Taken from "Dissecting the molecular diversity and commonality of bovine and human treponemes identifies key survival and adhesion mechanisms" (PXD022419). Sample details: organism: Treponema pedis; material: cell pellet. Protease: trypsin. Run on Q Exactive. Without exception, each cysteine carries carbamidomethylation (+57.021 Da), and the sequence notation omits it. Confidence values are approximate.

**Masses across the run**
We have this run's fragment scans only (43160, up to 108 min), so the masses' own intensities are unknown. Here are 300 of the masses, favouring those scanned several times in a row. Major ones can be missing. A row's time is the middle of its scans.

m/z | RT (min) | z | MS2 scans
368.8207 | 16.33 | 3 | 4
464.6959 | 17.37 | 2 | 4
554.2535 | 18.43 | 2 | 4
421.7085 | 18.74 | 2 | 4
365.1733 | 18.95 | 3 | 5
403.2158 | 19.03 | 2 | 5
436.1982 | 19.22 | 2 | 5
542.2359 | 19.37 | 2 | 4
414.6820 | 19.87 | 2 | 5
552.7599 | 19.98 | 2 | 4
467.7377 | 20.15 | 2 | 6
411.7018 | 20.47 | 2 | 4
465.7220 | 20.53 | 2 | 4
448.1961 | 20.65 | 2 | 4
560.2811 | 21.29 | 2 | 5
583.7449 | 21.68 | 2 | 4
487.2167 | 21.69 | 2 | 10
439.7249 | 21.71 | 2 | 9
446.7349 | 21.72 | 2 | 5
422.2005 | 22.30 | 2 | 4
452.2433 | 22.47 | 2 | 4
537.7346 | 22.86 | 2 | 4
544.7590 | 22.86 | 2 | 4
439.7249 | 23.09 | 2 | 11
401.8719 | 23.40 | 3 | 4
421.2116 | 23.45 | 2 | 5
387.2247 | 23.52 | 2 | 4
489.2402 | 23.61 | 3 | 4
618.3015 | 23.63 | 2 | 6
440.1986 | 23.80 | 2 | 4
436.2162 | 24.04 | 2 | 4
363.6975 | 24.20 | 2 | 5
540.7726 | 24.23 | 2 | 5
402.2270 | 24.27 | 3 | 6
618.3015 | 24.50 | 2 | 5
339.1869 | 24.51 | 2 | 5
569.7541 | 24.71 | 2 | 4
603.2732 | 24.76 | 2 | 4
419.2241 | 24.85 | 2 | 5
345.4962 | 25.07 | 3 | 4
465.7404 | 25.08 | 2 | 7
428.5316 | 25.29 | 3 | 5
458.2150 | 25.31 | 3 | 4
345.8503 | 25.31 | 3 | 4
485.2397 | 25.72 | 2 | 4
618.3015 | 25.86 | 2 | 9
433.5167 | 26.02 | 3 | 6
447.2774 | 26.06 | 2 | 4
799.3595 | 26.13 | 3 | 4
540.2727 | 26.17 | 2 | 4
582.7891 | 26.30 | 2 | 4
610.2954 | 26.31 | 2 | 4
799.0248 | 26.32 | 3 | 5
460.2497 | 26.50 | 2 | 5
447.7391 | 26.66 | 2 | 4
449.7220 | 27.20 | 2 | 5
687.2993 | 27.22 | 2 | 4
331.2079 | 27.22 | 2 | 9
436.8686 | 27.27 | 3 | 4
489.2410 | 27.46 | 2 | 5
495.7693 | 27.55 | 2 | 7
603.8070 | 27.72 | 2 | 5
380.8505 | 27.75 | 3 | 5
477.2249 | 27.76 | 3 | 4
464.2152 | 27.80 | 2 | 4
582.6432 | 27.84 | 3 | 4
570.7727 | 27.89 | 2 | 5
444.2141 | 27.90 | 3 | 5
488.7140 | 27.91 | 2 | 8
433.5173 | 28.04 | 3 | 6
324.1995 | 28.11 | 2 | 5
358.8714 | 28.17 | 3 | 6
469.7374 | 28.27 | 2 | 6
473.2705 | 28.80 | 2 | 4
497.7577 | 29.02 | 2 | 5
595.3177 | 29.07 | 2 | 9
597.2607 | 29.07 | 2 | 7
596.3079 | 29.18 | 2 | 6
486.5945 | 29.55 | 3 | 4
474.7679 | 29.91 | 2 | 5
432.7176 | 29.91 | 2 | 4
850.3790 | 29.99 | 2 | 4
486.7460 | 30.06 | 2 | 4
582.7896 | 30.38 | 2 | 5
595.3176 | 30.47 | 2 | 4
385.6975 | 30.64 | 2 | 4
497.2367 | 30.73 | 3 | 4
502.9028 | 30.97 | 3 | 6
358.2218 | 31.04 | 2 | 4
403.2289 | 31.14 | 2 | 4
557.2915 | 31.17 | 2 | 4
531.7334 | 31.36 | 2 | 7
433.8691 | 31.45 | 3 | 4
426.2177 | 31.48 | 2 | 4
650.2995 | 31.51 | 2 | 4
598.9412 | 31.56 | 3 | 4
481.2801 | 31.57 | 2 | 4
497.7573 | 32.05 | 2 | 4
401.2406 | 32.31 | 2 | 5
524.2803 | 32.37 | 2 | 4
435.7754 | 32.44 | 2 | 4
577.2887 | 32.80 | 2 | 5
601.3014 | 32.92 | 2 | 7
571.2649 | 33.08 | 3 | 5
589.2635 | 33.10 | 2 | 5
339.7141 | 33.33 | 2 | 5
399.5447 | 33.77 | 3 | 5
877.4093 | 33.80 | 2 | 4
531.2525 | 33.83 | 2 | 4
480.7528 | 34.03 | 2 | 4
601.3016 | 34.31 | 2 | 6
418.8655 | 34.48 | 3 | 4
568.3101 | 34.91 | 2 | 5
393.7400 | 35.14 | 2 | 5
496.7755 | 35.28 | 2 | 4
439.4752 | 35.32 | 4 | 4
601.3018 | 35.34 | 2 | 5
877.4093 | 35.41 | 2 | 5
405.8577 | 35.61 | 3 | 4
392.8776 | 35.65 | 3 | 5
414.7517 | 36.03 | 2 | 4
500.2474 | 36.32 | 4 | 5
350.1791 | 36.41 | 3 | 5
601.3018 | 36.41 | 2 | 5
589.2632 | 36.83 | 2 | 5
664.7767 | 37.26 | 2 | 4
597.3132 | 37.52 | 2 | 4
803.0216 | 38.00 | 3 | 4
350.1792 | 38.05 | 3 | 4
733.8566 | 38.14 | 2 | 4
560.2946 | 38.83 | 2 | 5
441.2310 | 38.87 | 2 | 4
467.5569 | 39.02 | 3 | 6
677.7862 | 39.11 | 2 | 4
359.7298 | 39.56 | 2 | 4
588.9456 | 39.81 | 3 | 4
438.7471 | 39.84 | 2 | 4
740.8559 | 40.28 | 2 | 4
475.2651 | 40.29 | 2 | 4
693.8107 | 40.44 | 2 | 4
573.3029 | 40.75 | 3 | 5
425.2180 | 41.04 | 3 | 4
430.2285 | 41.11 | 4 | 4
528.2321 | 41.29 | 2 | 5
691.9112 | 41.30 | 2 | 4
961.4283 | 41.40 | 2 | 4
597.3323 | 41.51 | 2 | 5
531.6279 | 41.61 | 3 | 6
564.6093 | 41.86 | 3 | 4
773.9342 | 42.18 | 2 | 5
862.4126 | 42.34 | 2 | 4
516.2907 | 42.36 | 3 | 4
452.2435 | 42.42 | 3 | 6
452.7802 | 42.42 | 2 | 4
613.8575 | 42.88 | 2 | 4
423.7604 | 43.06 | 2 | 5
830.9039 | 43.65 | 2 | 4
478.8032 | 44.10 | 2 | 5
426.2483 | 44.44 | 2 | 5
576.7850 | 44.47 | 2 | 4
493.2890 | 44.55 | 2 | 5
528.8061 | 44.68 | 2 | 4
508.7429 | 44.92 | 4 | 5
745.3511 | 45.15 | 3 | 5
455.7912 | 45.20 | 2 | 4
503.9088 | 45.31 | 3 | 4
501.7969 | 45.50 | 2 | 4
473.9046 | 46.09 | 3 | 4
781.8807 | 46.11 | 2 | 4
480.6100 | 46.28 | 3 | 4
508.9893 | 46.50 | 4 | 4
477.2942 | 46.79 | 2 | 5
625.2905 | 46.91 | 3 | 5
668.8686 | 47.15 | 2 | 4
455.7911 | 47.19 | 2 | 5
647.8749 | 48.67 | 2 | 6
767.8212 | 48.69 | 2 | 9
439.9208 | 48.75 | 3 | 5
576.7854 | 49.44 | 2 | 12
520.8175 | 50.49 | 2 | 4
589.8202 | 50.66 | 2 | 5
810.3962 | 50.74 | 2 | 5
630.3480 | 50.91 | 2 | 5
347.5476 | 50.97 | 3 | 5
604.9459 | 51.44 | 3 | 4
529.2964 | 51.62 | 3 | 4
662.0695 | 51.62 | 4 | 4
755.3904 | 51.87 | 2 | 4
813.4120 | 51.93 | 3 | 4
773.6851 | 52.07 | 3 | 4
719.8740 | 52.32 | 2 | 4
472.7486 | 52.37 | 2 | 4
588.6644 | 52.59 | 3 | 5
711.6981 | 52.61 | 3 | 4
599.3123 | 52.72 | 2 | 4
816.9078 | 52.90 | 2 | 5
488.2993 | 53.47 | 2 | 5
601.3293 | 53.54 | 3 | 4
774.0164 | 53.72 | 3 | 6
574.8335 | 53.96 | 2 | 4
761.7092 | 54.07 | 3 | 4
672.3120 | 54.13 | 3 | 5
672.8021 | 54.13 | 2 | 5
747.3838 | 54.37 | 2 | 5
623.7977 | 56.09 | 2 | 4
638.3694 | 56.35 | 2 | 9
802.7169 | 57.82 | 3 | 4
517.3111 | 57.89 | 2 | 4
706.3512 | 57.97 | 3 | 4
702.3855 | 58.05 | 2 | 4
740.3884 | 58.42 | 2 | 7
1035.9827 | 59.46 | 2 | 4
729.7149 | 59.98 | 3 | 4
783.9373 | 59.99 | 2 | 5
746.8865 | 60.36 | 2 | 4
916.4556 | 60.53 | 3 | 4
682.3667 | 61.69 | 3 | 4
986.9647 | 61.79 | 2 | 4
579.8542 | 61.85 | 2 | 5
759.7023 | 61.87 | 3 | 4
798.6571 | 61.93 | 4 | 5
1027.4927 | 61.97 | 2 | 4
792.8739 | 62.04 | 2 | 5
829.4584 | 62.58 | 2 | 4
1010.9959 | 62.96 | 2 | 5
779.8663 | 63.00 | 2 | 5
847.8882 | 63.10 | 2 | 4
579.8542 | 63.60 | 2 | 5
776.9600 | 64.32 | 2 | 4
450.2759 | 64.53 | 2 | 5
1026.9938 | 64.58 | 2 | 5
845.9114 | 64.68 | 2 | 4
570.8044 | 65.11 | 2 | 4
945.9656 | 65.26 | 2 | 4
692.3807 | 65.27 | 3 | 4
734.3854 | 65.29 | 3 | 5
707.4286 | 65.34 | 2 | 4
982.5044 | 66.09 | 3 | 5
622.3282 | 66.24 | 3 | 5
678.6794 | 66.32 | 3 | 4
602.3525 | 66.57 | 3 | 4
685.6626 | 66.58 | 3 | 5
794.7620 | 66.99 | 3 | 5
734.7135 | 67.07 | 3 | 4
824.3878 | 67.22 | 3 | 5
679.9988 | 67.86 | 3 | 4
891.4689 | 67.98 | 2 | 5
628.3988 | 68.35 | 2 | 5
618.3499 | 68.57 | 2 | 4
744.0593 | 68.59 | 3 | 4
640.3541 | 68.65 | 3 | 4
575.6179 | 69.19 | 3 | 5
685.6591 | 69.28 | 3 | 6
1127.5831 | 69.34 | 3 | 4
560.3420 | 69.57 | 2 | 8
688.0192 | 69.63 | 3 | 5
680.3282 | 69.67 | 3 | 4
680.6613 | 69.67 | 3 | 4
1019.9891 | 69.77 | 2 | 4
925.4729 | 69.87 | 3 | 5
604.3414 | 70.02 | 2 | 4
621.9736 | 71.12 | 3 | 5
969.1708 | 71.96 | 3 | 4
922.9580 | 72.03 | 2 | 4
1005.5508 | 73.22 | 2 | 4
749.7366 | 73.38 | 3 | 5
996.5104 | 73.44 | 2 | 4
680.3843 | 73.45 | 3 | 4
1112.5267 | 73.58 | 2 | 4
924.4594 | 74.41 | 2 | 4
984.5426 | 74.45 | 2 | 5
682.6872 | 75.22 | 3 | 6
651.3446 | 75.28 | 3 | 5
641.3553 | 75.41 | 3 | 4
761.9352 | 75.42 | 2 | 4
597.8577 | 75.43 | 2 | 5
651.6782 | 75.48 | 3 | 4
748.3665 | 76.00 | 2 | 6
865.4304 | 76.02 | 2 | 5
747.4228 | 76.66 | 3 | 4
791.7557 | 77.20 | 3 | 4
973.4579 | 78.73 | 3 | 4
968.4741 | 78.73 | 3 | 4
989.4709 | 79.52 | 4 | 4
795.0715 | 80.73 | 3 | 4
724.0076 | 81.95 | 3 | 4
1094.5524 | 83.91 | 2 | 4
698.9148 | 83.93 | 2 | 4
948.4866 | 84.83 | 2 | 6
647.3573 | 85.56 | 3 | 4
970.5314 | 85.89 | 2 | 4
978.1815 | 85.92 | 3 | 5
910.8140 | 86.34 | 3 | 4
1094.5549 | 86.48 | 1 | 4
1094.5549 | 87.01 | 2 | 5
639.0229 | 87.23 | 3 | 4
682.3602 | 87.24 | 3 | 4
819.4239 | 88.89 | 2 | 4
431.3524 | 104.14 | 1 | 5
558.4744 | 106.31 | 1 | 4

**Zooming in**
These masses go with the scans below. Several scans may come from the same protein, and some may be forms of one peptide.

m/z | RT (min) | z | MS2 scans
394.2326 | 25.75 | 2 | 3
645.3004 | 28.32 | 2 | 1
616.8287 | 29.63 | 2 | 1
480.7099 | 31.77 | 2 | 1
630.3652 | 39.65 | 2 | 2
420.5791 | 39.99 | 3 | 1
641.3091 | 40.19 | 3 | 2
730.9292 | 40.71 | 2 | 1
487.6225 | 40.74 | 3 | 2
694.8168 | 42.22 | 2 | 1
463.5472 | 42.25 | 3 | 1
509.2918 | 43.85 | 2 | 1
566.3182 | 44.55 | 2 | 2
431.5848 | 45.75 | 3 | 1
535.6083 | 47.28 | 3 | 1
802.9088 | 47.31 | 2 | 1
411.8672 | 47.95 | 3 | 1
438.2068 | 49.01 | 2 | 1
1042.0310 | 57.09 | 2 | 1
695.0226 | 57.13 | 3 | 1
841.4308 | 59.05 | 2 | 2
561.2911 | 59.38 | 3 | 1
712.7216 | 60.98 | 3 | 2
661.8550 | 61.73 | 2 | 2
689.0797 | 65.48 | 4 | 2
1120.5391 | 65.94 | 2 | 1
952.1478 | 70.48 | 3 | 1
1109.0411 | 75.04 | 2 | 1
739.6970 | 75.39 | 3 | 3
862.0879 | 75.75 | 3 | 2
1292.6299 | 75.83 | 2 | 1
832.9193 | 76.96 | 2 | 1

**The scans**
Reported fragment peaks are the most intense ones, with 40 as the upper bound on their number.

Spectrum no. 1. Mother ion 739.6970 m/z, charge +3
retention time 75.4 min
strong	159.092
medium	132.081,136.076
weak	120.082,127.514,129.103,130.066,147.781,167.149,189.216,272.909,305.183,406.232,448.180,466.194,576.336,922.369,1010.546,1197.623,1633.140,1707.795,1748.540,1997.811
Possible peptides:
1) EPSSTYAADVWGTLYGLTTGK [90%]
Source protein: Peptidase M16 domain-containing protein (TPE_0593, S6A825, Treponema pedis)
Identified fragments: 159.092 (imm W), 136.076 (imm Y), 576.336 (y6), 305.183 (y3), 922.369 (b9), 1010.546 (y10), 406.232 (y4), 129.103 (y1-H2O)

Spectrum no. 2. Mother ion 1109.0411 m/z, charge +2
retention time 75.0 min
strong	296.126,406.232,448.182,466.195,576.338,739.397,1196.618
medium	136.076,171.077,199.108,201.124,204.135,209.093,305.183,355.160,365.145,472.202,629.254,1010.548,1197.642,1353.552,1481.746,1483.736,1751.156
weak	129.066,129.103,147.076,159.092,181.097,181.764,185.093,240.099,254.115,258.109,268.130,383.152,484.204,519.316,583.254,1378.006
Same neutral mass as scan 1, in a different charge state and at about the same time. Recurring here: that scan's y3, y4, y6 and y10.
Possible peptides:
1) EPSSTYAADVWGTLYGLTTGK [90%]
Source protein: Peptidase M16 domain-containing protein (TPE_0593, S6A825, Treponema pedis)
Identified fragments: 576.338 (y6), 296.126 (b3-H2O), 406.232 (y4), 739.397 (y7), 1196.618 (y11), 1010.548 (y10), 204.135 (y2), 305.183 (y3), 209.093 (b2-H2O), 136.076 (imm Y), 199.108 (a2), 1481.746 (y14), 129.103 (y1-H2O), 484.204 (b5-H2O), 185.093 (internal PS), 519.316 (y5), 258.109 (internal AAD), 159.092 (imm W), 383.152 (b4-H2O)

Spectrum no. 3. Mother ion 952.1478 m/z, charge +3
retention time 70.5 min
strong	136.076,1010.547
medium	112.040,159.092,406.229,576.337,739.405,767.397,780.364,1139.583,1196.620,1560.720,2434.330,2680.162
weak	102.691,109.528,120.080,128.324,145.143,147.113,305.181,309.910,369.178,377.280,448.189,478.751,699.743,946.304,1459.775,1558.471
Against scan 1, the neutral mass is about 637.35 Da heavier. Shared peaks include that scan's y3, y4, y6 and y10.
Possible peptides:
1) GPDVIREPSSTYAADVWGTLYGLTTGK [90%]
Source protein: Peptidase M16 domain-containing protein (TPE_0593, S6A825, Treponema pedis)
Identified fragments: 136.076 (imm Y), 1010.547 (y10), 159.092 (imm W), 1196.620 (y11), 406.229 (y4), 576.337 (y6), 767.397 (b7), 739.405 (y7), 1139.583 (b11), 780.364 (b15²⁺), 305.181 (y3), 147.113 (y1), 369.178 (b4)

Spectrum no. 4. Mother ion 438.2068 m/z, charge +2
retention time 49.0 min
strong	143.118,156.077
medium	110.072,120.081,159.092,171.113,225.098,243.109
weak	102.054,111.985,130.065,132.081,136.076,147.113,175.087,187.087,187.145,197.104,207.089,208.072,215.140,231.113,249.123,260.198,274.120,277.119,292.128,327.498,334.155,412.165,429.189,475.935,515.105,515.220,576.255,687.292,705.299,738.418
Possible peptides:
1) GLEFWSH [98%]
Source protein: Peptidase M16 domain-containing protein (TPE_0593, S6A825, Treponema pedis)
Identified fragments: 143.118 (a2), 156.077 (y1), 243.109 (y2), 110.072 (imm H), 159.092 (imm W), 120.081 (imm F), 225.098 (y2-H2O), 171.113 (b2), 429.189 (y3), 249.123 (internal EF-CO), 687.292 (y5-H2O), 274.120 (internal WS), 705.299 (y5), 277.119 (internal EF), 576.255 (y4), 334.155 (internal FW)

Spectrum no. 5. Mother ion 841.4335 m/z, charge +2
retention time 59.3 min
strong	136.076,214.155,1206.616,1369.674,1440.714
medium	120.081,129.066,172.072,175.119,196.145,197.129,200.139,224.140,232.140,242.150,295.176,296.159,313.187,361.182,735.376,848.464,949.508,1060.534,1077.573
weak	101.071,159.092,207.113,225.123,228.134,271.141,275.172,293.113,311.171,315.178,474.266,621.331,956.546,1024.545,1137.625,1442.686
Possible peptides:
1) QLAYEQTLNFIEGR [99%]
Source protein: Lipoprotein (TPE_1058, S6A8B8, Treponema pedis)
Identified fragments: 136.076 (imm Y), 1440.714 (y12), 1206.616 (y10), 214.155 (a2), 1369.674 (y11), 1077.573 (y9), 949.508 (y8), 232.140 (y2), 242.150 (b2), 224.140 (b2-H2O), 735.376 (y6), 313.187 (b3), 175.119 (y1), 120.081 (imm F), 848.464 (y7), 296.159 (b3-NH3), 200.139 (internal LN-CO), 295.176 (b3-H2O), 361.182 (y3), 1060.534 (y9-NH3), 101.071 (a1), 225.123 (b2-NH3), 621.331 (y5), 474.266 (y4), 228.134 (internal LN), 293.113 (internal YE)

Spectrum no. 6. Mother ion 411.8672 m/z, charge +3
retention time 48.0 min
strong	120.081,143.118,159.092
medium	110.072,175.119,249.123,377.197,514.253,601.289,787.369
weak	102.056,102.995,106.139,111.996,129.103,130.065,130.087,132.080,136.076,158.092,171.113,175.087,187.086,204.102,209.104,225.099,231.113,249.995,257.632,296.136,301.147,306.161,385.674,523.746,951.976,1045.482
Relative to scan 4, the neutral mass is about 358.18 Da heavier. Shared peaks include scan 4's b2. Moved by the same mass: scan 4's y1 to 514.253 (y4 here), y2 to 601.289 (y5 here), y3 to 787.369 (y6 here).
Possible peptides:
1) GLEFWSHAMR [99%]
Source protein: Peptidase M16 domain-containing protein (TPE_0593, S6A825, Treponema pedis)
Identified fragments: 143.118 (a2), 159.092 (imm W), 120.081 (imm F), 601.289 (y5), 377.197 (y3), 110.072 (imm H), 787.369 (y6), 175.119 (y1), 514.253 (y4), 257.632 (y4²⁺), 225.099 (internal SH), 171.113 (b2), 306.161 (y2), 209.104 (internal HA), 301.147 (y5²⁺), 296.136 (internal SHA), 385.674 (y6-NH3²⁺), 158.092 (y1-NH3), 102.056 (imm E)

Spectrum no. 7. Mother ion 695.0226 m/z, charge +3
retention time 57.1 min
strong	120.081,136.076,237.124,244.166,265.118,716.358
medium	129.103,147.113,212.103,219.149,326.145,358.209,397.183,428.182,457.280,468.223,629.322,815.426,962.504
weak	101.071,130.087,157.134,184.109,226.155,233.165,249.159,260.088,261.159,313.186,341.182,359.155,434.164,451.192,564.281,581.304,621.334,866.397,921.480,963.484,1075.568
Possible peptides:
1) TYYIPNNAAIFVSGDVNPK [99%]
Source protein: Peptidase M16 domain-containing protein (TPE_0593, S6A825, Treponema pedis)
Identified fragments: 237.124 (a2), 120.081 (imm F), 716.358 (y7), 265.118 (b2), 244.166 (y2), 136.076 (imm Y), 212.103 (internal PN), 428.182 (b3), 962.504 (y9), 815.426 (y8), 397.183 (internal PNNA), 468.223 (internal PNNAA), 326.145 (internal PNN), 358.209 (y3), 147.113 (y1), 457.280 (y4), 129.103 (y1-H2O), 629.322 (y6), 341.182 (y3-NH3), 1075.568 (y10), 260.088 (internal SGD), 359.155 (internal VSGD), 130.087 (y1-NH3), 226.155 (y2-H2O), 261.159 (internal IF), 233.165 (internal IF-CO), 866.397 (b7), 581.304 (internal PNNAAI), 184.109 (internal PN-CO)

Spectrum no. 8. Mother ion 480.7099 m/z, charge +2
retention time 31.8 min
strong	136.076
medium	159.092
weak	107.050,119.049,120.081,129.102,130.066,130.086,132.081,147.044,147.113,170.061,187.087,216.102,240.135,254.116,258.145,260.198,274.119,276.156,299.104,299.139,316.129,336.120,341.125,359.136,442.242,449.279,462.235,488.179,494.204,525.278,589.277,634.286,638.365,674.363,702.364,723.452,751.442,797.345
Possible peptides:
1) YYGDWEK [99%]
Source protein: Peptidase M16 domain-containing protein (TPE_0593, S6A825, Treponema pedis)
Identified fragments: 136.076 (imm Y), 159.092 (imm W), 299.139 (a2), 634.286 (y5), 147.113 (y1), 129.102 (y1-H2O), 258.145 (y2-H2O), 462.235 (y3), 130.086 (y1-NH3), 797.345 (y6), 276.156 (y2), 336.120 (internal YGD), 316.129 (internal WE), 359.136 (internal GDW), 488.179 (internal GDWE)

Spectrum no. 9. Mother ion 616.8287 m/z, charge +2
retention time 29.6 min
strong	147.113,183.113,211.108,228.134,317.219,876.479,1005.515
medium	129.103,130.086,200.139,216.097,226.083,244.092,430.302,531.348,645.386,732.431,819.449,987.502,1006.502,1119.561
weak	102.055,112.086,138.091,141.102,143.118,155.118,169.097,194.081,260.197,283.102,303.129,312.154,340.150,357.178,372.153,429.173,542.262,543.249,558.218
Possible peptides:
1) LNEGSSNTLGIK [99%]
Source protein: Lipoprotein (TPE_1058, S6A8B8, Treponema pedis)
Identified fragments: 876.479 (y9), 228.134 (b2), 317.219 (y3), 1005.515 (y10), 211.108 (b2-NH3), 147.113 (y1), 200.139 (a2), 732.431 (y7), 216.097 (internal NT), 819.449 (y8), 430.302 (y4), 130.086 (y1-NH3), 244.092 (internal NE), 129.103 (y1-H2O), 531.348 (y5), 226.083 (internal NE-H2O), 645.386 (y6), 987.502 (y10-H2O), 1119.561 (y11), 102.055 (imm E), 357.178 (b3), 340.150 (b3-NH3), 260.197 (y2), 303.129 (internal SNT)

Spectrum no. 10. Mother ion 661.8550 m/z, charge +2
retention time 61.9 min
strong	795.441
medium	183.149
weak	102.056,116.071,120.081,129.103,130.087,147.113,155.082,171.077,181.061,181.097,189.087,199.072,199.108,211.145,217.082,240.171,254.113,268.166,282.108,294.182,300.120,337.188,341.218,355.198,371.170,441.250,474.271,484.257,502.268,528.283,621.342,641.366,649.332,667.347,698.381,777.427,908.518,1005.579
Possible peptides:
1) ESTPIPGLSFFK [99%]
Source protein: Peptidase M16 domain-containing protein (TPE_0593, S6A825, Treponema pedis)
Identified fragments: 795.441 (y7), 183.149 (internal PI-CO), 199.072 (b2-H2O), 294.182 (y2), 528.283 (y4), 1005.579 (y9), 120.081 (imm F), 268.166 (internal IPG), 155.082 (internal PG), 211.145 (internal PI), 502.268 (internal PGLSF), 147.113 (y1), 441.250 (y3), 300.120 (b3-H2O), 355.198 (internal PGLS), 129.103 (y1-H2O), 649.332 (internal PGLSFF), 181.097 (internal TP-H2O), 102.056 (a1), 189.087 (a2), 199.108 (internal TP), 641.366 (y5), 130.087 (y1-NH3), 908.518 (y8), 217.082 (b2)

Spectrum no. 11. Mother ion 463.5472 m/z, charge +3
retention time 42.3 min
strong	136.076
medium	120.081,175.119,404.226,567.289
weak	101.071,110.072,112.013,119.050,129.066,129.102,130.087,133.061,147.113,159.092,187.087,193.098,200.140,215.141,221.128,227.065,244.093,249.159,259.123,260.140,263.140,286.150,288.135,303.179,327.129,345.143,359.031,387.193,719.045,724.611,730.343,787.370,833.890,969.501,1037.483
Possible peptides:
1) DQTWAGYYTQR [99%]
Source protein: Peptidase M16 domain-containing protein (TPE_0593, S6A825, Treponema pedis)
Identified fragments: 136.076 (imm Y), 567.289 (y4), 404.226 (y3), 175.119 (y1), 303.179 (y2), 244.093 (b2), 159.092 (imm W), 129.066 (internal AG), 787.370 (y6), 260.140 (internal TW-CO), 327.129 (b3-H2O), 730.343 (y5), 387.193 (y3-NH3), 288.135 (internal TW), 227.065 (b2-NH3), 345.143 (b3), 101.071 (imm Q), 286.150 (y2-NH3)

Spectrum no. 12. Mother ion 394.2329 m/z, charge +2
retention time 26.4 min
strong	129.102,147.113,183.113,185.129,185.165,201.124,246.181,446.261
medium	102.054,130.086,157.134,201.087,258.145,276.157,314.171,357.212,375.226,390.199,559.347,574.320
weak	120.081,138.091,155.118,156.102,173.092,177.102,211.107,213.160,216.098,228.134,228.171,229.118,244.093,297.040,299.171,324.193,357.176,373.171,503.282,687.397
Possible peptides:
1) EVLAEVK [90%]
Source protein: Peptidase M16 domain-containing protein (TPE_0593, S6A825, Treponema pedis)
Identified fragments: 446.261 (y4), 201.124 (a2), 185.165 (internal VL-CO), 246.181 (y2), 147.113 (y1), 129.102 (y1-H2O), 185.129 (internal LA), 559.347 (y5), 314.171 (internal LAE), 157.134 (internal LA-CO), 357.212 (y3-H2O), 130.086 (y1-NH3), 201.087 (internal AE), 102.054 (a1), 375.226 (y3), 213.160 (internal VL), 211.107 (b2-H2O), 229.118 (b2), 228.171 (y2-H2O), 324.193 (b3-H2O), 173.092 (internal AE-CO)

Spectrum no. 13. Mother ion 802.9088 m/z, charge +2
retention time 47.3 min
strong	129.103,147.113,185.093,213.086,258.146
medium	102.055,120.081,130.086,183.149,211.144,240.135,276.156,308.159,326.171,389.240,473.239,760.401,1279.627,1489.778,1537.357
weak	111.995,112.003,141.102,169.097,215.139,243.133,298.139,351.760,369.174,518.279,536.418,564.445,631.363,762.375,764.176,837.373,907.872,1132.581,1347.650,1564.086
Possible peptides:
1) DPLFDKEELEIEK [99%]
Source protein: Peptidase M16 domain-containing protein (TPE_0593, S6A825, Treponema pedis)
Identified fragments: 129.103 (y1-H2O), 185.093 (a2), 147.113 (y1), 213.086 (b2), 258.146 (y2-H2O), 183.149 (internal PL-CO), 326.171 (b3), 120.081 (imm F), 130.086 (y1-NH3), 211.144 (internal PL), 276.156 (y2), 1489.778 (y12), 1279.627 (y10), 389.240 (y3), 473.239 (b4), 308.159 (b3-H2O), 102.055 (imm E), 760.401 (y6), 1132.581 (y9), 215.139 (internal EL-CO), 518.279 (y4), 631.363 (y5), 243.133 (internal EL)

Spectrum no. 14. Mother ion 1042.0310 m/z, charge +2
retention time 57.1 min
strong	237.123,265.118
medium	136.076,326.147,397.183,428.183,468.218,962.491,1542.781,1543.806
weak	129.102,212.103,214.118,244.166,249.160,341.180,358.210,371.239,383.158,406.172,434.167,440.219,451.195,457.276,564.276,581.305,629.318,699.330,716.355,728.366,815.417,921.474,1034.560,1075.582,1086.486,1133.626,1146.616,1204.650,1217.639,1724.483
The same neutral mass as scan 7, in a different charge state and at about the same time. Recurring here: scan 7's y2, y3, y4, y6, y7, y8, y9 and y10.
Possible peptides:
1) TYYIPNNAAIFVSGDVNPK [99%]
Source protein: Peptidase M16 domain-containing protein (TPE_0593, S6A825, Treponema pedis)
Identified fragments: 265.118 (b2), 237.123 (a2), 136.076 (imm Y), 428.183 (b3), 962.491 (y9), 1542.781 (y15), 468.218 (internal PNNAA), 397.183 (internal PNNA), 326.147 (internal PNN), 244.166 (y2), 581.305 (internal PNNAAI), 716.355 (y7), 815.417 (y8), 457.276 (y4), 212.103 (internal PN), 358.210 (y3), 1146.616 (y11), 214.118 (internal VN), 1075.582 (y10), 1217.639 (y12), 341.180 (y3-NH3), 629.318 (y6), 129.102 (y1-H2O), 699.330 (y7-NH3), 440.219 (internal YYI)

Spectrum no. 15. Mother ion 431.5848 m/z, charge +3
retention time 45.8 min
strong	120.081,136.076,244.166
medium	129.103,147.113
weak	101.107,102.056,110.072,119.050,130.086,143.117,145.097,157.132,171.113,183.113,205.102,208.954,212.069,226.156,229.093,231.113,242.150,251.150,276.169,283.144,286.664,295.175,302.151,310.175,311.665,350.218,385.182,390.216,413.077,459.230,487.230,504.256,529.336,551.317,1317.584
Possible peptides:
1) FKNNIFTAIPK [95%]
Source protein: Peptidase M16 domain-containing protein (TPE_0593, S6A825, Treponema pedis)
Identified fragments: 120.081 (imm F), 244.166 (y2), 129.103 (y1-H2O), 147.113 (y1), 226.156 (y2-H2O), 130.086 (y1-NH3), 504.256 (b4), 229.093 (internal NN), 487.230 (b4-NH3), 529.336 (y5), 276.169 (b2), 390.216 (b3), 101.107 (imm K)

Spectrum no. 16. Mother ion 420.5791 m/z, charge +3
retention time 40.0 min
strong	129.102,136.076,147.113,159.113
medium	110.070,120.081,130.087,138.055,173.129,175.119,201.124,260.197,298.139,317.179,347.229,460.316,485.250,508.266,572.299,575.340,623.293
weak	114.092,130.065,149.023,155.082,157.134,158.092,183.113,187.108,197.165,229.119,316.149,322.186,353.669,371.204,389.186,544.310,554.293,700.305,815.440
Possible peptides:
1) KIADGSLDLSIK [99%]
Source protein: Lipoprotein (TPE_1058, S6A8B8, Treponema pedis)
Identified fragments: 147.113 (y1), 129.102 (y1-H2O), 130.087 (y1-NH3), 575.340 (y5), 260.197 (y2), 347.229 (y3), 298.139 (internal SLD-H2O), 460.316 (y4), 572.299 (b6), 316.149 (internal SLD), 554.293 (b6-H2O), 544.310 (a6)

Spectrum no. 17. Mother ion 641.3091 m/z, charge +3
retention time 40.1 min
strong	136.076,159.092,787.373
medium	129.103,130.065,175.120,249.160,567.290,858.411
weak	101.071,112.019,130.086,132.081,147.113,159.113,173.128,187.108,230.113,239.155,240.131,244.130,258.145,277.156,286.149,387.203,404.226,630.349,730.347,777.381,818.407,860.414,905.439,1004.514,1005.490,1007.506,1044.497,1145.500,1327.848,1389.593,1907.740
Against scan 11, the neutral mass is about 533.29 Da heavier. Shared peaks include that scan's y1, y3, y4 and y6. Moved by the same mass: scan 11's b2 to 777.381 (b6 here).
Possible peptides:
1) LYEKDQTWAGYYTQR [99%]
Source protein: Peptidase M16 domain-containing protein (TPE_0593, S6A825, Treponema pedis)
Identified fragments: 136.076 (imm Y), 787.373 (y6), 159.092 (imm W), 858.411 (y7), 249.160 (a2), 567.290 (y4), 175.120 (y1), 277.156 (b2), 404.226 (y3), 286.149 (y2-NH3), 1044.497 (y8), 101.071 (imm Q), 258.145 (internal EK), 860.414 (b7-H2O), 230.113 (internal QT), 777.381 (b6), 244.130 (internal KD), 387.203 (y3-NH3)

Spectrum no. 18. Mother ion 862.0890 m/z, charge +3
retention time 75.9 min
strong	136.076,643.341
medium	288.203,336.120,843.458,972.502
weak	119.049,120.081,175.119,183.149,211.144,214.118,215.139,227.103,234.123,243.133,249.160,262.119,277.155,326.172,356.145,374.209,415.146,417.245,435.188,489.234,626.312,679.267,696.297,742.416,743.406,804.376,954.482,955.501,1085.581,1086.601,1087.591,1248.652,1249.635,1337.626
Possible peptides:
1) DGYVNFISDDPIYIETVPEEIR [99%]
Source protein: Lipoprotein (TPE_1058, S6A8B8, Treponema pedis)
Identified fragments: 136.076 (imm Y), 643.341 (y5), 972.502 (y8), 843.458 (y7), 336.120 (b3), 288.203 (y2), 249.160 (internal IY-CO), 1085.581 (y9), 175.119 (y1), 742.416 (y6), 1248.652 (y10), 356.145 (internal PEE), 626.312 (y5-NH3), 183.149 (internal PI-CO), 227.103 (internal PE), 120.081 (imm F), 262.119 (internal NF), 696.297 (b6), 417.245 (y3), 277.155 (internal IY), 211.144 (internal PI), 243.133 (internal IE), 234.123 (internal NF-CO), 489.234 (internal DPIY), 214.118 (internal VN), 326.172 (internal DPI), 374.209 (internal PIY), 679.267 (b6-NH3), 435.188 (b4), 415.146 (internal SDDP), 954.482 (y8-H2O), 215.139 (internal IE-CO)

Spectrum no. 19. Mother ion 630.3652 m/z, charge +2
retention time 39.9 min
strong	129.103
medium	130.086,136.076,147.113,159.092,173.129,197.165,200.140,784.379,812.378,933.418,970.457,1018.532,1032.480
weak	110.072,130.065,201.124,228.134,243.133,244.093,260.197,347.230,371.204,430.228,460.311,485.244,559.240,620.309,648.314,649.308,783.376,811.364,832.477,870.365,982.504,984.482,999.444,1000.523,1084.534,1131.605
The same neutral mass as scan 16, in a different charge state and at about the same time. Shared peaks include scan 16's y1, y2, y3 and y4.
Possible peptides:
1) KIADGSLDLSIK [99%]
Source protein: Lipoprotein (TPE_1058, S6A8B8, Treponema pedis)
Identified fragments: 129.103 (y1-H2O), 147.113 (y1), 130.086 (y1-NH3), 1018.532 (y10), 260.197 (y2), 460.311 (y4), 347.230 (y3), 244.093 (internal ADG), 982.504 (b10-H2O), 783.376 (b8-NH3), 1000.523 (b10), 1131.605 (y11), 832.477 (y8)

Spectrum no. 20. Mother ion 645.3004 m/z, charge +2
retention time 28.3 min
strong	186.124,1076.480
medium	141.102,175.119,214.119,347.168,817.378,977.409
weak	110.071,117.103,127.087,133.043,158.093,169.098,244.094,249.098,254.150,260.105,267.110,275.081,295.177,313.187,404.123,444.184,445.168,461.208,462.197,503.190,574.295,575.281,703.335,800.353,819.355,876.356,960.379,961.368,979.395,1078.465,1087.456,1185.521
Possible peptides:
1) NVVCNEINGDR [99%]
Source protein: Peptidase M16 domain-containing protein (TPE_0593, S6A825, Treponema pedis)
Identified fragments: 186.124 (a2), 1076.480 (y9), 977.409 (y8), 214.119 (b2), 175.119 (y1), 817.378 (y7), 347.168 (y3), 574.295 (y5), 404.123 (internal CNE), 313.187 (b3), 461.208 (y4), 275.081 (internal CN), 960.379 (y8-NH3), 133.043 (imm C(cam)), 703.335 (y6), 444.184 (y4-NH3), 260.105 (internal VC), 800.353 (y7-NH3), 503.190 (internal VCNE), 158.093 (y1-NH3), 244.094 (internal NE), 295.177 (b3-H2O)

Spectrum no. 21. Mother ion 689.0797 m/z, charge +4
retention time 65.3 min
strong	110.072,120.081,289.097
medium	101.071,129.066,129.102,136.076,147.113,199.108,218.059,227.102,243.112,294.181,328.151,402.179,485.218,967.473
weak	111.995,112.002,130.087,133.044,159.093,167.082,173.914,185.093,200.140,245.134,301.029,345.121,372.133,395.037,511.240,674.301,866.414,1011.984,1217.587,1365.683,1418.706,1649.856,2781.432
Possible peptides:
1) CGALTQTPETCGIFHLYEHMLFK [90%]
Source protein: Peptidase M16 domain-containing protein (TPE_0593, S6A825, Treponema pedis)
Identified fragments: 289.097 (b3), 110.072 (imm H), 120.081 (imm F), 218.059 (b2), 101.071 (imm Q), 129.102 (y1-H2O), 199.108 (internal TP), 147.113 (y1), 485.218 (b5-H2O), 294.181 (y2), 402.179 (b4), 136.076 (imm Y), 129.066 (internal GA), 967.473 (y7), 227.102 (internal PE), 328.151 (internal TPE), 133.044 (a1), 130.087 (y1-NH3), 245.134 (internal ML)

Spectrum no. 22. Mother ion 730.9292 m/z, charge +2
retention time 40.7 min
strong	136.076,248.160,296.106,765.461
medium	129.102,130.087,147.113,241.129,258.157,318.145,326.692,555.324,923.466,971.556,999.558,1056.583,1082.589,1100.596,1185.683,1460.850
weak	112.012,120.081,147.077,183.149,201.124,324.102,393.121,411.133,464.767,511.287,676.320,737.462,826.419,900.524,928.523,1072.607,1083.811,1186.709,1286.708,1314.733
Possible peptides:
1) TRPTVPIYATITK [99%]
Source protein: Peptidase M16 domain-containing protein (TPE_0593, S6A825, Treponema pedis)
Identified fragments: 765.461 (b7), 136.076 (imm Y), 248.160 (y2), 1082.589 (b10-H2O), 147.113 (y1), 1460.850 (parent), 129.102 (y1-H2O), 555.324 (b5), 1185.683 (y11-H2O), 130.087 (y1-NH3), 999.558 (b9), 241.129 (b2-NH3), 326.692 (b6²⁺), 258.157 (b2), 1314.733 (b12), 737.462 (a7), 464.767 (b8²⁺), 928.523 (b8), 900.524 (a8), 201.124 (internal TV)

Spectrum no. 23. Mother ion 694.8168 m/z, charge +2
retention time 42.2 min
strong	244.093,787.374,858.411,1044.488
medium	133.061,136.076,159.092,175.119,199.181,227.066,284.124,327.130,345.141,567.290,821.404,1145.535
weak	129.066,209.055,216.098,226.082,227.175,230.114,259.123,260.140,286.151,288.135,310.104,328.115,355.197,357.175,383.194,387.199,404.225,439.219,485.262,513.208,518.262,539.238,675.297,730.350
Same neutral mass as scan 11, at another charge and at about the same time. Recurring here: scan 11's b2, b3, y1, y3, y4, y5 and y6.
Possible peptides:
1) DQTWAGYYTQR [99%]
Source protein: Peptidase M16 domain-containing protein (TPE_0593, S6A825, Treponema pedis)
Identified fragments: 858.411 (y7), 787.374 (y6), 244.093 (b2), 1044.488 (y8), 1145.535 (y9), 327.130 (b3-H2O), 159.092 (imm W), 175.119 (y1), 136.076 (imm Y), 345.141 (b3), 567.290 (y4), 227.066 (b2-NH3), 260.140 (internal TW-CO), 226.082 (b2-H2O), 129.066 (internal AG), 286.151 (y2-NH3), 404.225 (y3), 216.098 (a2), 387.199 (y3-NH3), 288.135 (internal TW), 328.115 (b3-NH3), 730.350 (y5), 230.114 (internal QT), 513.208 (b4-H2O)

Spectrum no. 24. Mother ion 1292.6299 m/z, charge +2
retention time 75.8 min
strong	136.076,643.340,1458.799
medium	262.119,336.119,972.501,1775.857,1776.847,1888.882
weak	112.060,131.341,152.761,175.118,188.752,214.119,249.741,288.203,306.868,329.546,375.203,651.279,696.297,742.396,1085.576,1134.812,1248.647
Same neutral mass as scan 18, at another charge and at about the same time. Recurring here: scan 18's b3, b6, y1, y2, y5, y8, y9 and y10.
Possible peptides:
1) DGYVNFISDDPIYIETVPEEIR [99%]
Source protein: Lipoprotein (TPE_1058, S6A8B8, Treponema pedis)
Identified fragments: 643.340 (y5), 136.076 (imm Y), 1458.799 (y12), 1776.847 (y15+i), 1775.857 (y15), 972.501 (y8), 336.119 (b3), 262.119 (internal NF), 1085.576 (y9), 1248.647 (y10), 175.118 (y1), 288.203 (y2), 696.297 (b6), 375.203 (internal NFI), 742.396 (y6), 214.119 (internal VN)

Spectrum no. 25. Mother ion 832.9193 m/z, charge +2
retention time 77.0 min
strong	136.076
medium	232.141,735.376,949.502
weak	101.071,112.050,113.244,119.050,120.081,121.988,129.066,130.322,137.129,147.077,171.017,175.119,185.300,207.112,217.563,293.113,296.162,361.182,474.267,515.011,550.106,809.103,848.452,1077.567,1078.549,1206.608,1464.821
Compared with scan 5, this peptide measures about 17.03 Da lighter. Recurring here: scan 5's y2, y3, y4, y6, y7, y8, y9 and y10. Moved by the same mass: that scan's b3 to 296.162.
Possible peptides:
1) [Gln->pyro-Glu]-QLAYEQTLNFIEGR [99%]
Source protein: Lipoprotein (TPE_1058, S6A8B8, Treponema pedis)
Identified fragments: 136.076 (imm Y), 949.502 (y8), 232.141 (y2), 735.376 (y6), 1077.567 (y9), 120.081 (imm F), 293.113 (internal YE), 361.182 (y3), 848.452 (y7), 1206.608 (y10), 296.162 (b3), 474.267 (y4), 207.112 (b2-H2O), 175.119 (y1), 101.071 (imm Q)

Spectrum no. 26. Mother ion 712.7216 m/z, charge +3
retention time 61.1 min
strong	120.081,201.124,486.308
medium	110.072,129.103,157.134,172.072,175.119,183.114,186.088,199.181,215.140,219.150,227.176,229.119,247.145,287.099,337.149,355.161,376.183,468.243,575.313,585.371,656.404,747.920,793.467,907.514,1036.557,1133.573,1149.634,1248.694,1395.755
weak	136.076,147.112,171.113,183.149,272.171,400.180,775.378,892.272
Possible peptides:
1) LDNGLEVFVLENHAVPLTR [99%]
Source protein: Peptidase M16 domain-containing protein (TPE_0593, S6A825, Treponema pedis)
Identified fragments: 486.308 (y4), 120.081 (imm F), 201.124 (a2), 1395.755 (y12), 1149.634 (y10), 656.404 (y6), 247.145 (internal VF), 1036.557 (y9), 229.119 (b2), 793.467 (y7), 110.072 (imm H), 585.371 (y5), 907.514 (y8), 1248.694 (y11), 219.150 (internal VF-CO), 575.313 (y10²⁺), 175.119 (y1), 376.183 (internal EVF), 747.920 (y13²⁺), 287.099 (internal DNG), 172.072 (internal NG), 215.140 (internal LT), 171.113 (internal GL), 400.180 (b4)

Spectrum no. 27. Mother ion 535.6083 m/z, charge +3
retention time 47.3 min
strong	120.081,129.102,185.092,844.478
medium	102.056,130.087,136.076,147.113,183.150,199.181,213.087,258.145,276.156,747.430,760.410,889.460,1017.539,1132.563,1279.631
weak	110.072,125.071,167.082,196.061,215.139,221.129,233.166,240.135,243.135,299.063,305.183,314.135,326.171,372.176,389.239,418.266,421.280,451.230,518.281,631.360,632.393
The same neutral mass as scan 13, at another charge and at about the same time. The peaks in common include scan 13's y1, y2, y3, y4, y5, y6, y9 and y10.
Possible peptides:
1) DPLFDKEELEIEK [99%]
Source protein: Peptidase M16 domain-containing protein (TPE_0593, S6A825, Treponema pedis)
Identified fragments: 129.102 (y1-H2O), 185.092 (a2), 120.081 (imm F), 147.113 (y1), 213.087 (b2), 130.087 (y1-NH3), 258.145 (y2-H2O), 102.056 (imm E), 1017.539 (y8), 1279.631 (y10), 1132.563 (y9), 276.156 (y2), 889.460 (y7), 760.410 (y6), 243.135 (internal EL), 215.139 (internal EL-CO), 326.171 (b3), 389.239 (y3), 518.281 (y4), 372.176 (internal EEL), 631.360 (y5)

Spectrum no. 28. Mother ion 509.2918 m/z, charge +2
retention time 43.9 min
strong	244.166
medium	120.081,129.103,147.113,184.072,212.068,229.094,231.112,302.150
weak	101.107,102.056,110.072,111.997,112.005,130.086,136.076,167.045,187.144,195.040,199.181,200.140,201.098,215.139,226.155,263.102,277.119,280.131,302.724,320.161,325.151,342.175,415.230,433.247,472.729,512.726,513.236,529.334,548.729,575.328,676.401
Compared with scan 15, the neutral mass is about 275.16 Da lighter. Recurring here: scan 15's y1, y2 and y5. Moved by the same mass: that scan's b4 to 229.094 (b2 here).
Possible peptides:
1) NNIFTAIPK [99%]
Source protein: Peptidase M16 domain-containing protein (TPE_0593, S6A825, Treponema pedis)
Identified fragments: 244.166 (y2), 229.094 (b2), 129.103 (y1-H2O), 120.081 (imm F), 212.068 (b2-NH3), 147.113 (y1), 302.150 (internal FTA-H2O), 226.155 (y2-H2O), 320.161 (internal FTA), 130.086 (y1-NH3), 325.151 (b3-NH3), 676.401 (y6), 529.334 (y5), 342.175 (b3), 101.107 (imm K), 433.247 (internal IFTA), 201.098 (a2)

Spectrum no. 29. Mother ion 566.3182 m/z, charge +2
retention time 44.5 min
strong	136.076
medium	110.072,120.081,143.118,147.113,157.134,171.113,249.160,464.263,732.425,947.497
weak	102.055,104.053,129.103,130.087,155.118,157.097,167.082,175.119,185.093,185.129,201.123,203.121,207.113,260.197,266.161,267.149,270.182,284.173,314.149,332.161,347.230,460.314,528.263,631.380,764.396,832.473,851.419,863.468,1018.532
Compared with scan 16, the neutral mass is about 128.09 Da lighter. The peaks in common include that scan's y1, y2, y3 and y4.
Possible peptides:
1) IADGSLDLSIK [99%]
Source protein: Lipoprotein (TPE_1058, S6A8B8, Treponema pedis)
Identified fragments: 157.134 (a2), 947.497 (y9), 147.113 (y1), 1018.532 (y10), 129.103 (y1-H2O), 130.087 (y1-NH3), 260.197 (y2), 185.129 (b2), 347.230 (y3), 460.314 (y4), 832.473 (y8)
Likely also present: GIVMTGGGSLLK/2 at m/z 566.82, with 171.113 (b2), 270.182 (b3), 631.380 (y7), 732.425 (y8), 863.468 (y9)

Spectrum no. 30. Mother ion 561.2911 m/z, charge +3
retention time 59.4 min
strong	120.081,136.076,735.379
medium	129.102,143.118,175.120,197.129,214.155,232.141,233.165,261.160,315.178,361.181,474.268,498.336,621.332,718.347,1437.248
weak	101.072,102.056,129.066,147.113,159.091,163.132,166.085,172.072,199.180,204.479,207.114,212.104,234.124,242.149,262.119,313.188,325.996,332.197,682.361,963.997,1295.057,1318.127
Same neutral mass as scan 5, in a different charge state and at about the same time. Shared peaks include that scan's b2, b3, y1, y2, y3, y4, y5 and y6.
Possible peptides:
1) QLAYEQTLNFIEGR [99%]
Source protein: Lipoprotein (TPE_1058, S6A8B8, Treponema pedis)
Identified fragments: 120.081 (imm F), 735.379 (y6), 136.076 (imm Y), 621.332 (y5), 361.181 (y3), 232.141 (y2), 175.120 (y1), 261.160 (internal FI), 718.347 (y6-NH3), 233.165 (internal FI-CO), 474.268 (y4), 214.155 (a2), 234.124 (internal NF-CO), 242.149 (b2), 101.072 (a1), 102.056 (imm E), 313.188 (b3), 262.119 (internal NF)

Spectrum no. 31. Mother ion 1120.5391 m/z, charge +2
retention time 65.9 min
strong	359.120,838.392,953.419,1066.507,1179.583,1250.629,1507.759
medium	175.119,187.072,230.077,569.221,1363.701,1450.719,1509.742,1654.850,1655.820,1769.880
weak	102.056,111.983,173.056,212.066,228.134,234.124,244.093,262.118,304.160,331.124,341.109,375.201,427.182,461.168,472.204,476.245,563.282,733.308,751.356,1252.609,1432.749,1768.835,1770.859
Possible peptides:
1) DGGEINFGSIALIDSSTSTAER [99%]
Source protein: Peptidase M16 domain-containing protein (TPE_0593, S6A825, Treponema pedis)
Identified fragments: 1250.629 (y12), 1507.759 (y15), 838.392 (y8), 953.419 (y9), 359.120 (b4), 1066.507 (y10), 1179.583 (y11), 175.119 (y1), 1450.719 (y14), 230.077 (b3), 187.072 (internal GE), 1654.850 (y16), 569.221 (b6-NH3), 1363.701 (y13), 262.118 (internal NF), 341.109 (b4-H2O), 375.201 (y3), 244.093 (internal GGE), 173.056 (b2), 733.308 (b7), 102.056 (imm E), 228.134 (internal IN), 563.282 (y5), 751.356 (y7), 476.245 (y4), 472.204 (b5), 331.124 (a4), 304.160 (y2), 212.066 (b3-H2O), 1432.749 (y14-H2O), 234.124 (internal NF-CO)

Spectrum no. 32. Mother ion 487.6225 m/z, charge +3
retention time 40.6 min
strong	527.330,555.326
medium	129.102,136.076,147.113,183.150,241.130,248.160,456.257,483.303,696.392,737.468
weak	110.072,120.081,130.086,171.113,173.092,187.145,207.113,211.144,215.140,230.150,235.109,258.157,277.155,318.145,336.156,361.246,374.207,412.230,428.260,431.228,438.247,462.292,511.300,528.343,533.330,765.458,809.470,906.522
Same neutral mass as scan 22, at another charge and at about the same time. The peaks in common include scan 22's b2, b5, b7, y1 and y2.
Possible peptides:
1) TRPTVPIYATITK [99%]
Source protein: Peptidase M16 domain-containing protein (TPE_0593, S6A825, Treponema pedis)
Identified fragments: 555.326 (b5), 527.330 (a5), 136.076 (imm Y), 183.150 (internal PI-CO), 696.392 (y6), 456.257 (b4), 248.160 (y2), 129.102 (y1-H2O), 241.130 (b2-NH3), 737.468 (a7), 147.113 (y1), 336.156 (internal YAT), 318.145 (internal YAT-H2O), 438.247 (b4-H2O), 533.330 (y5), 258.157 (b2), 211.144 (internal PI), 765.458 (b7), 235.109 (internal YA), 130.086 (y1-NH3), 361.246 (y3), 462.292 (y4), 207.113 (internal YA-CO), 809.470 (y7), 187.145 (internal TI-CO), 428.260 (a4), 230.150 (y2-H2O), 215.140 (internal TI), 277.155 (internal IY), 906.522 (y8), 173.092 (internal AT), 374.207 (internal PIY)

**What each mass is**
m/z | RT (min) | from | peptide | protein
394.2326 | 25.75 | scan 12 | EVLAEVK | Peptidase M16 domain-containing protein (S6A825)
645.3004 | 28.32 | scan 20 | NVVCNEINGDR | Peptidase M16 domain-containing protein (S6A825)
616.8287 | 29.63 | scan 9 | LNEGSSNTLGIK | Lipoprotein (S6A8B8)
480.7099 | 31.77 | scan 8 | YYGDWEK | Peptidase M16 domain-containing protein (S6A825)
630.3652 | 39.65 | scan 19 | KIADGSLDLSIK | Lipoprotein (S6A8B8)
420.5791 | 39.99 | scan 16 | KIADGSLDLSIK | Lipoprotein (S6A8B8)
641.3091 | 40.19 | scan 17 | LYEKDQTWAGYYTQR | Peptidase M16 domain-containing protein (S6A825)
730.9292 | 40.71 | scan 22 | TRPTVPIYATITK | Peptidase M16 domain-containing protein (S6A825)
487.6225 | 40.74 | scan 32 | TRPTVPIYATITK | Peptidase M16 domain-containing protein (S6A825)
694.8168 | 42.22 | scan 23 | DQTWAGYYTQR | Peptidase M16 domain-containing protein (S6A825)
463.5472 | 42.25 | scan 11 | DQTWAGYYTQR | Peptidase M16 domain-containing protein (S6A825)
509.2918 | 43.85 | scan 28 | NNIFTAIPK | Peptidase M16 domain-containing protein (S6A825)
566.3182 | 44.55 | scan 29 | IADGSLDLSIK | Lipoprotein (S6A8B8)
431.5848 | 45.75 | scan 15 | FKNNIFTAIPK | Peptidase M16 domain-containing protein (S6A825)
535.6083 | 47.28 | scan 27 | DPLFDKEELEIEK | Peptidase M16 domain-containing protein (S6A825)
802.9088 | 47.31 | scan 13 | DPLFDKEELEIEK | Peptidase M16 domain-containing protein (S6A825)
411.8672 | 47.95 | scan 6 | GLEFWSHAMR | Peptidase M16 domain-containing protein (S6A825)
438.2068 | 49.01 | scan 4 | GLEFWSH | Peptidase M16 domain-containing protein (S6A825)
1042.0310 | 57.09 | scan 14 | TYYIPNNAAIFVSGDVNPK | Peptidase M16 domain-containing protein (S6A825)
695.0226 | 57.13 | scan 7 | TYYIPNNAAIFVSGDVNPK | Peptidase M16 domain-containing protein (S6A825)
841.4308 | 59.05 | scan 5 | QLAYEQTLNFIEGR | Lipoprotein (S6A8B8)
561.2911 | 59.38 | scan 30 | QLAYEQTLNFIEGR | Lipoprotein (S6A8B8)
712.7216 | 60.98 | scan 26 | LDNGLEVFVLENHAVPLTR | Peptidase M16 domain-containing protein (S6A825)
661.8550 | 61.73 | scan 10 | ESTPIPGLSFFK | Peptidase M16 domain-containing protein (S6A825)
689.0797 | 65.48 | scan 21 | CGALTQTPETCGIFHLYEHMLFK | Peptidase M16 domain-containing protein (S6A825)
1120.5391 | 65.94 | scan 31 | DGGEINFGSIALIDSSTSTAER | Peptidase M16 domain-containing protein (S6A825)
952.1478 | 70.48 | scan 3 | GPDVIREPSSTYAADVWGTLYGLTTGK | Peptidase M16 domain-containing protein (S6A825)
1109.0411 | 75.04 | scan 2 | EPSSTYAADVWGTLYGLTTGK | Peptidase M16 domain-containing protein (S6A825)
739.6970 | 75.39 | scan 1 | EPSSTYAADVWGTLYGLTTGK | Peptidase M16 domain-containing protein (S6A825)
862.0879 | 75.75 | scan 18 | DGYVNFISDDPIYIETVPEEIR | Lipoprotein (S6A8B8)
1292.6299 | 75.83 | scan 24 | DGYVNFISDDPIYIETVPEEIR | Lipoprotein (S6A8B8)
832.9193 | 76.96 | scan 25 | [Gln->pyro-Glu]-QLAYEQTLNFIEGR | Lipoprotein (S6A8B8)

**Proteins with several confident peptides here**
- Scans 1, 2, 3, 4, 6, 7, 8, 10, 11, 12, 13, 14, 15, 17, 20, 21, 22, 23, 26, 27, 28, 31 and 32: 18 peptides of Peptidase M16 domain-containing protein (TPE_0593, S6A825, Treponema pedis). These scans cover residues 27-57, 64-86, 132-178, 211-236, 238-244 and 287-361 of its 491 residues.
- Scans 5, 9, 16, 18, 19, 24, 25, 29 and 30: 5 peptides of Lipoprotein (TPE_1058, S6A8B8, Treponema pedis). These scans cover residues 278-325 and 334-345 of its 345 residues.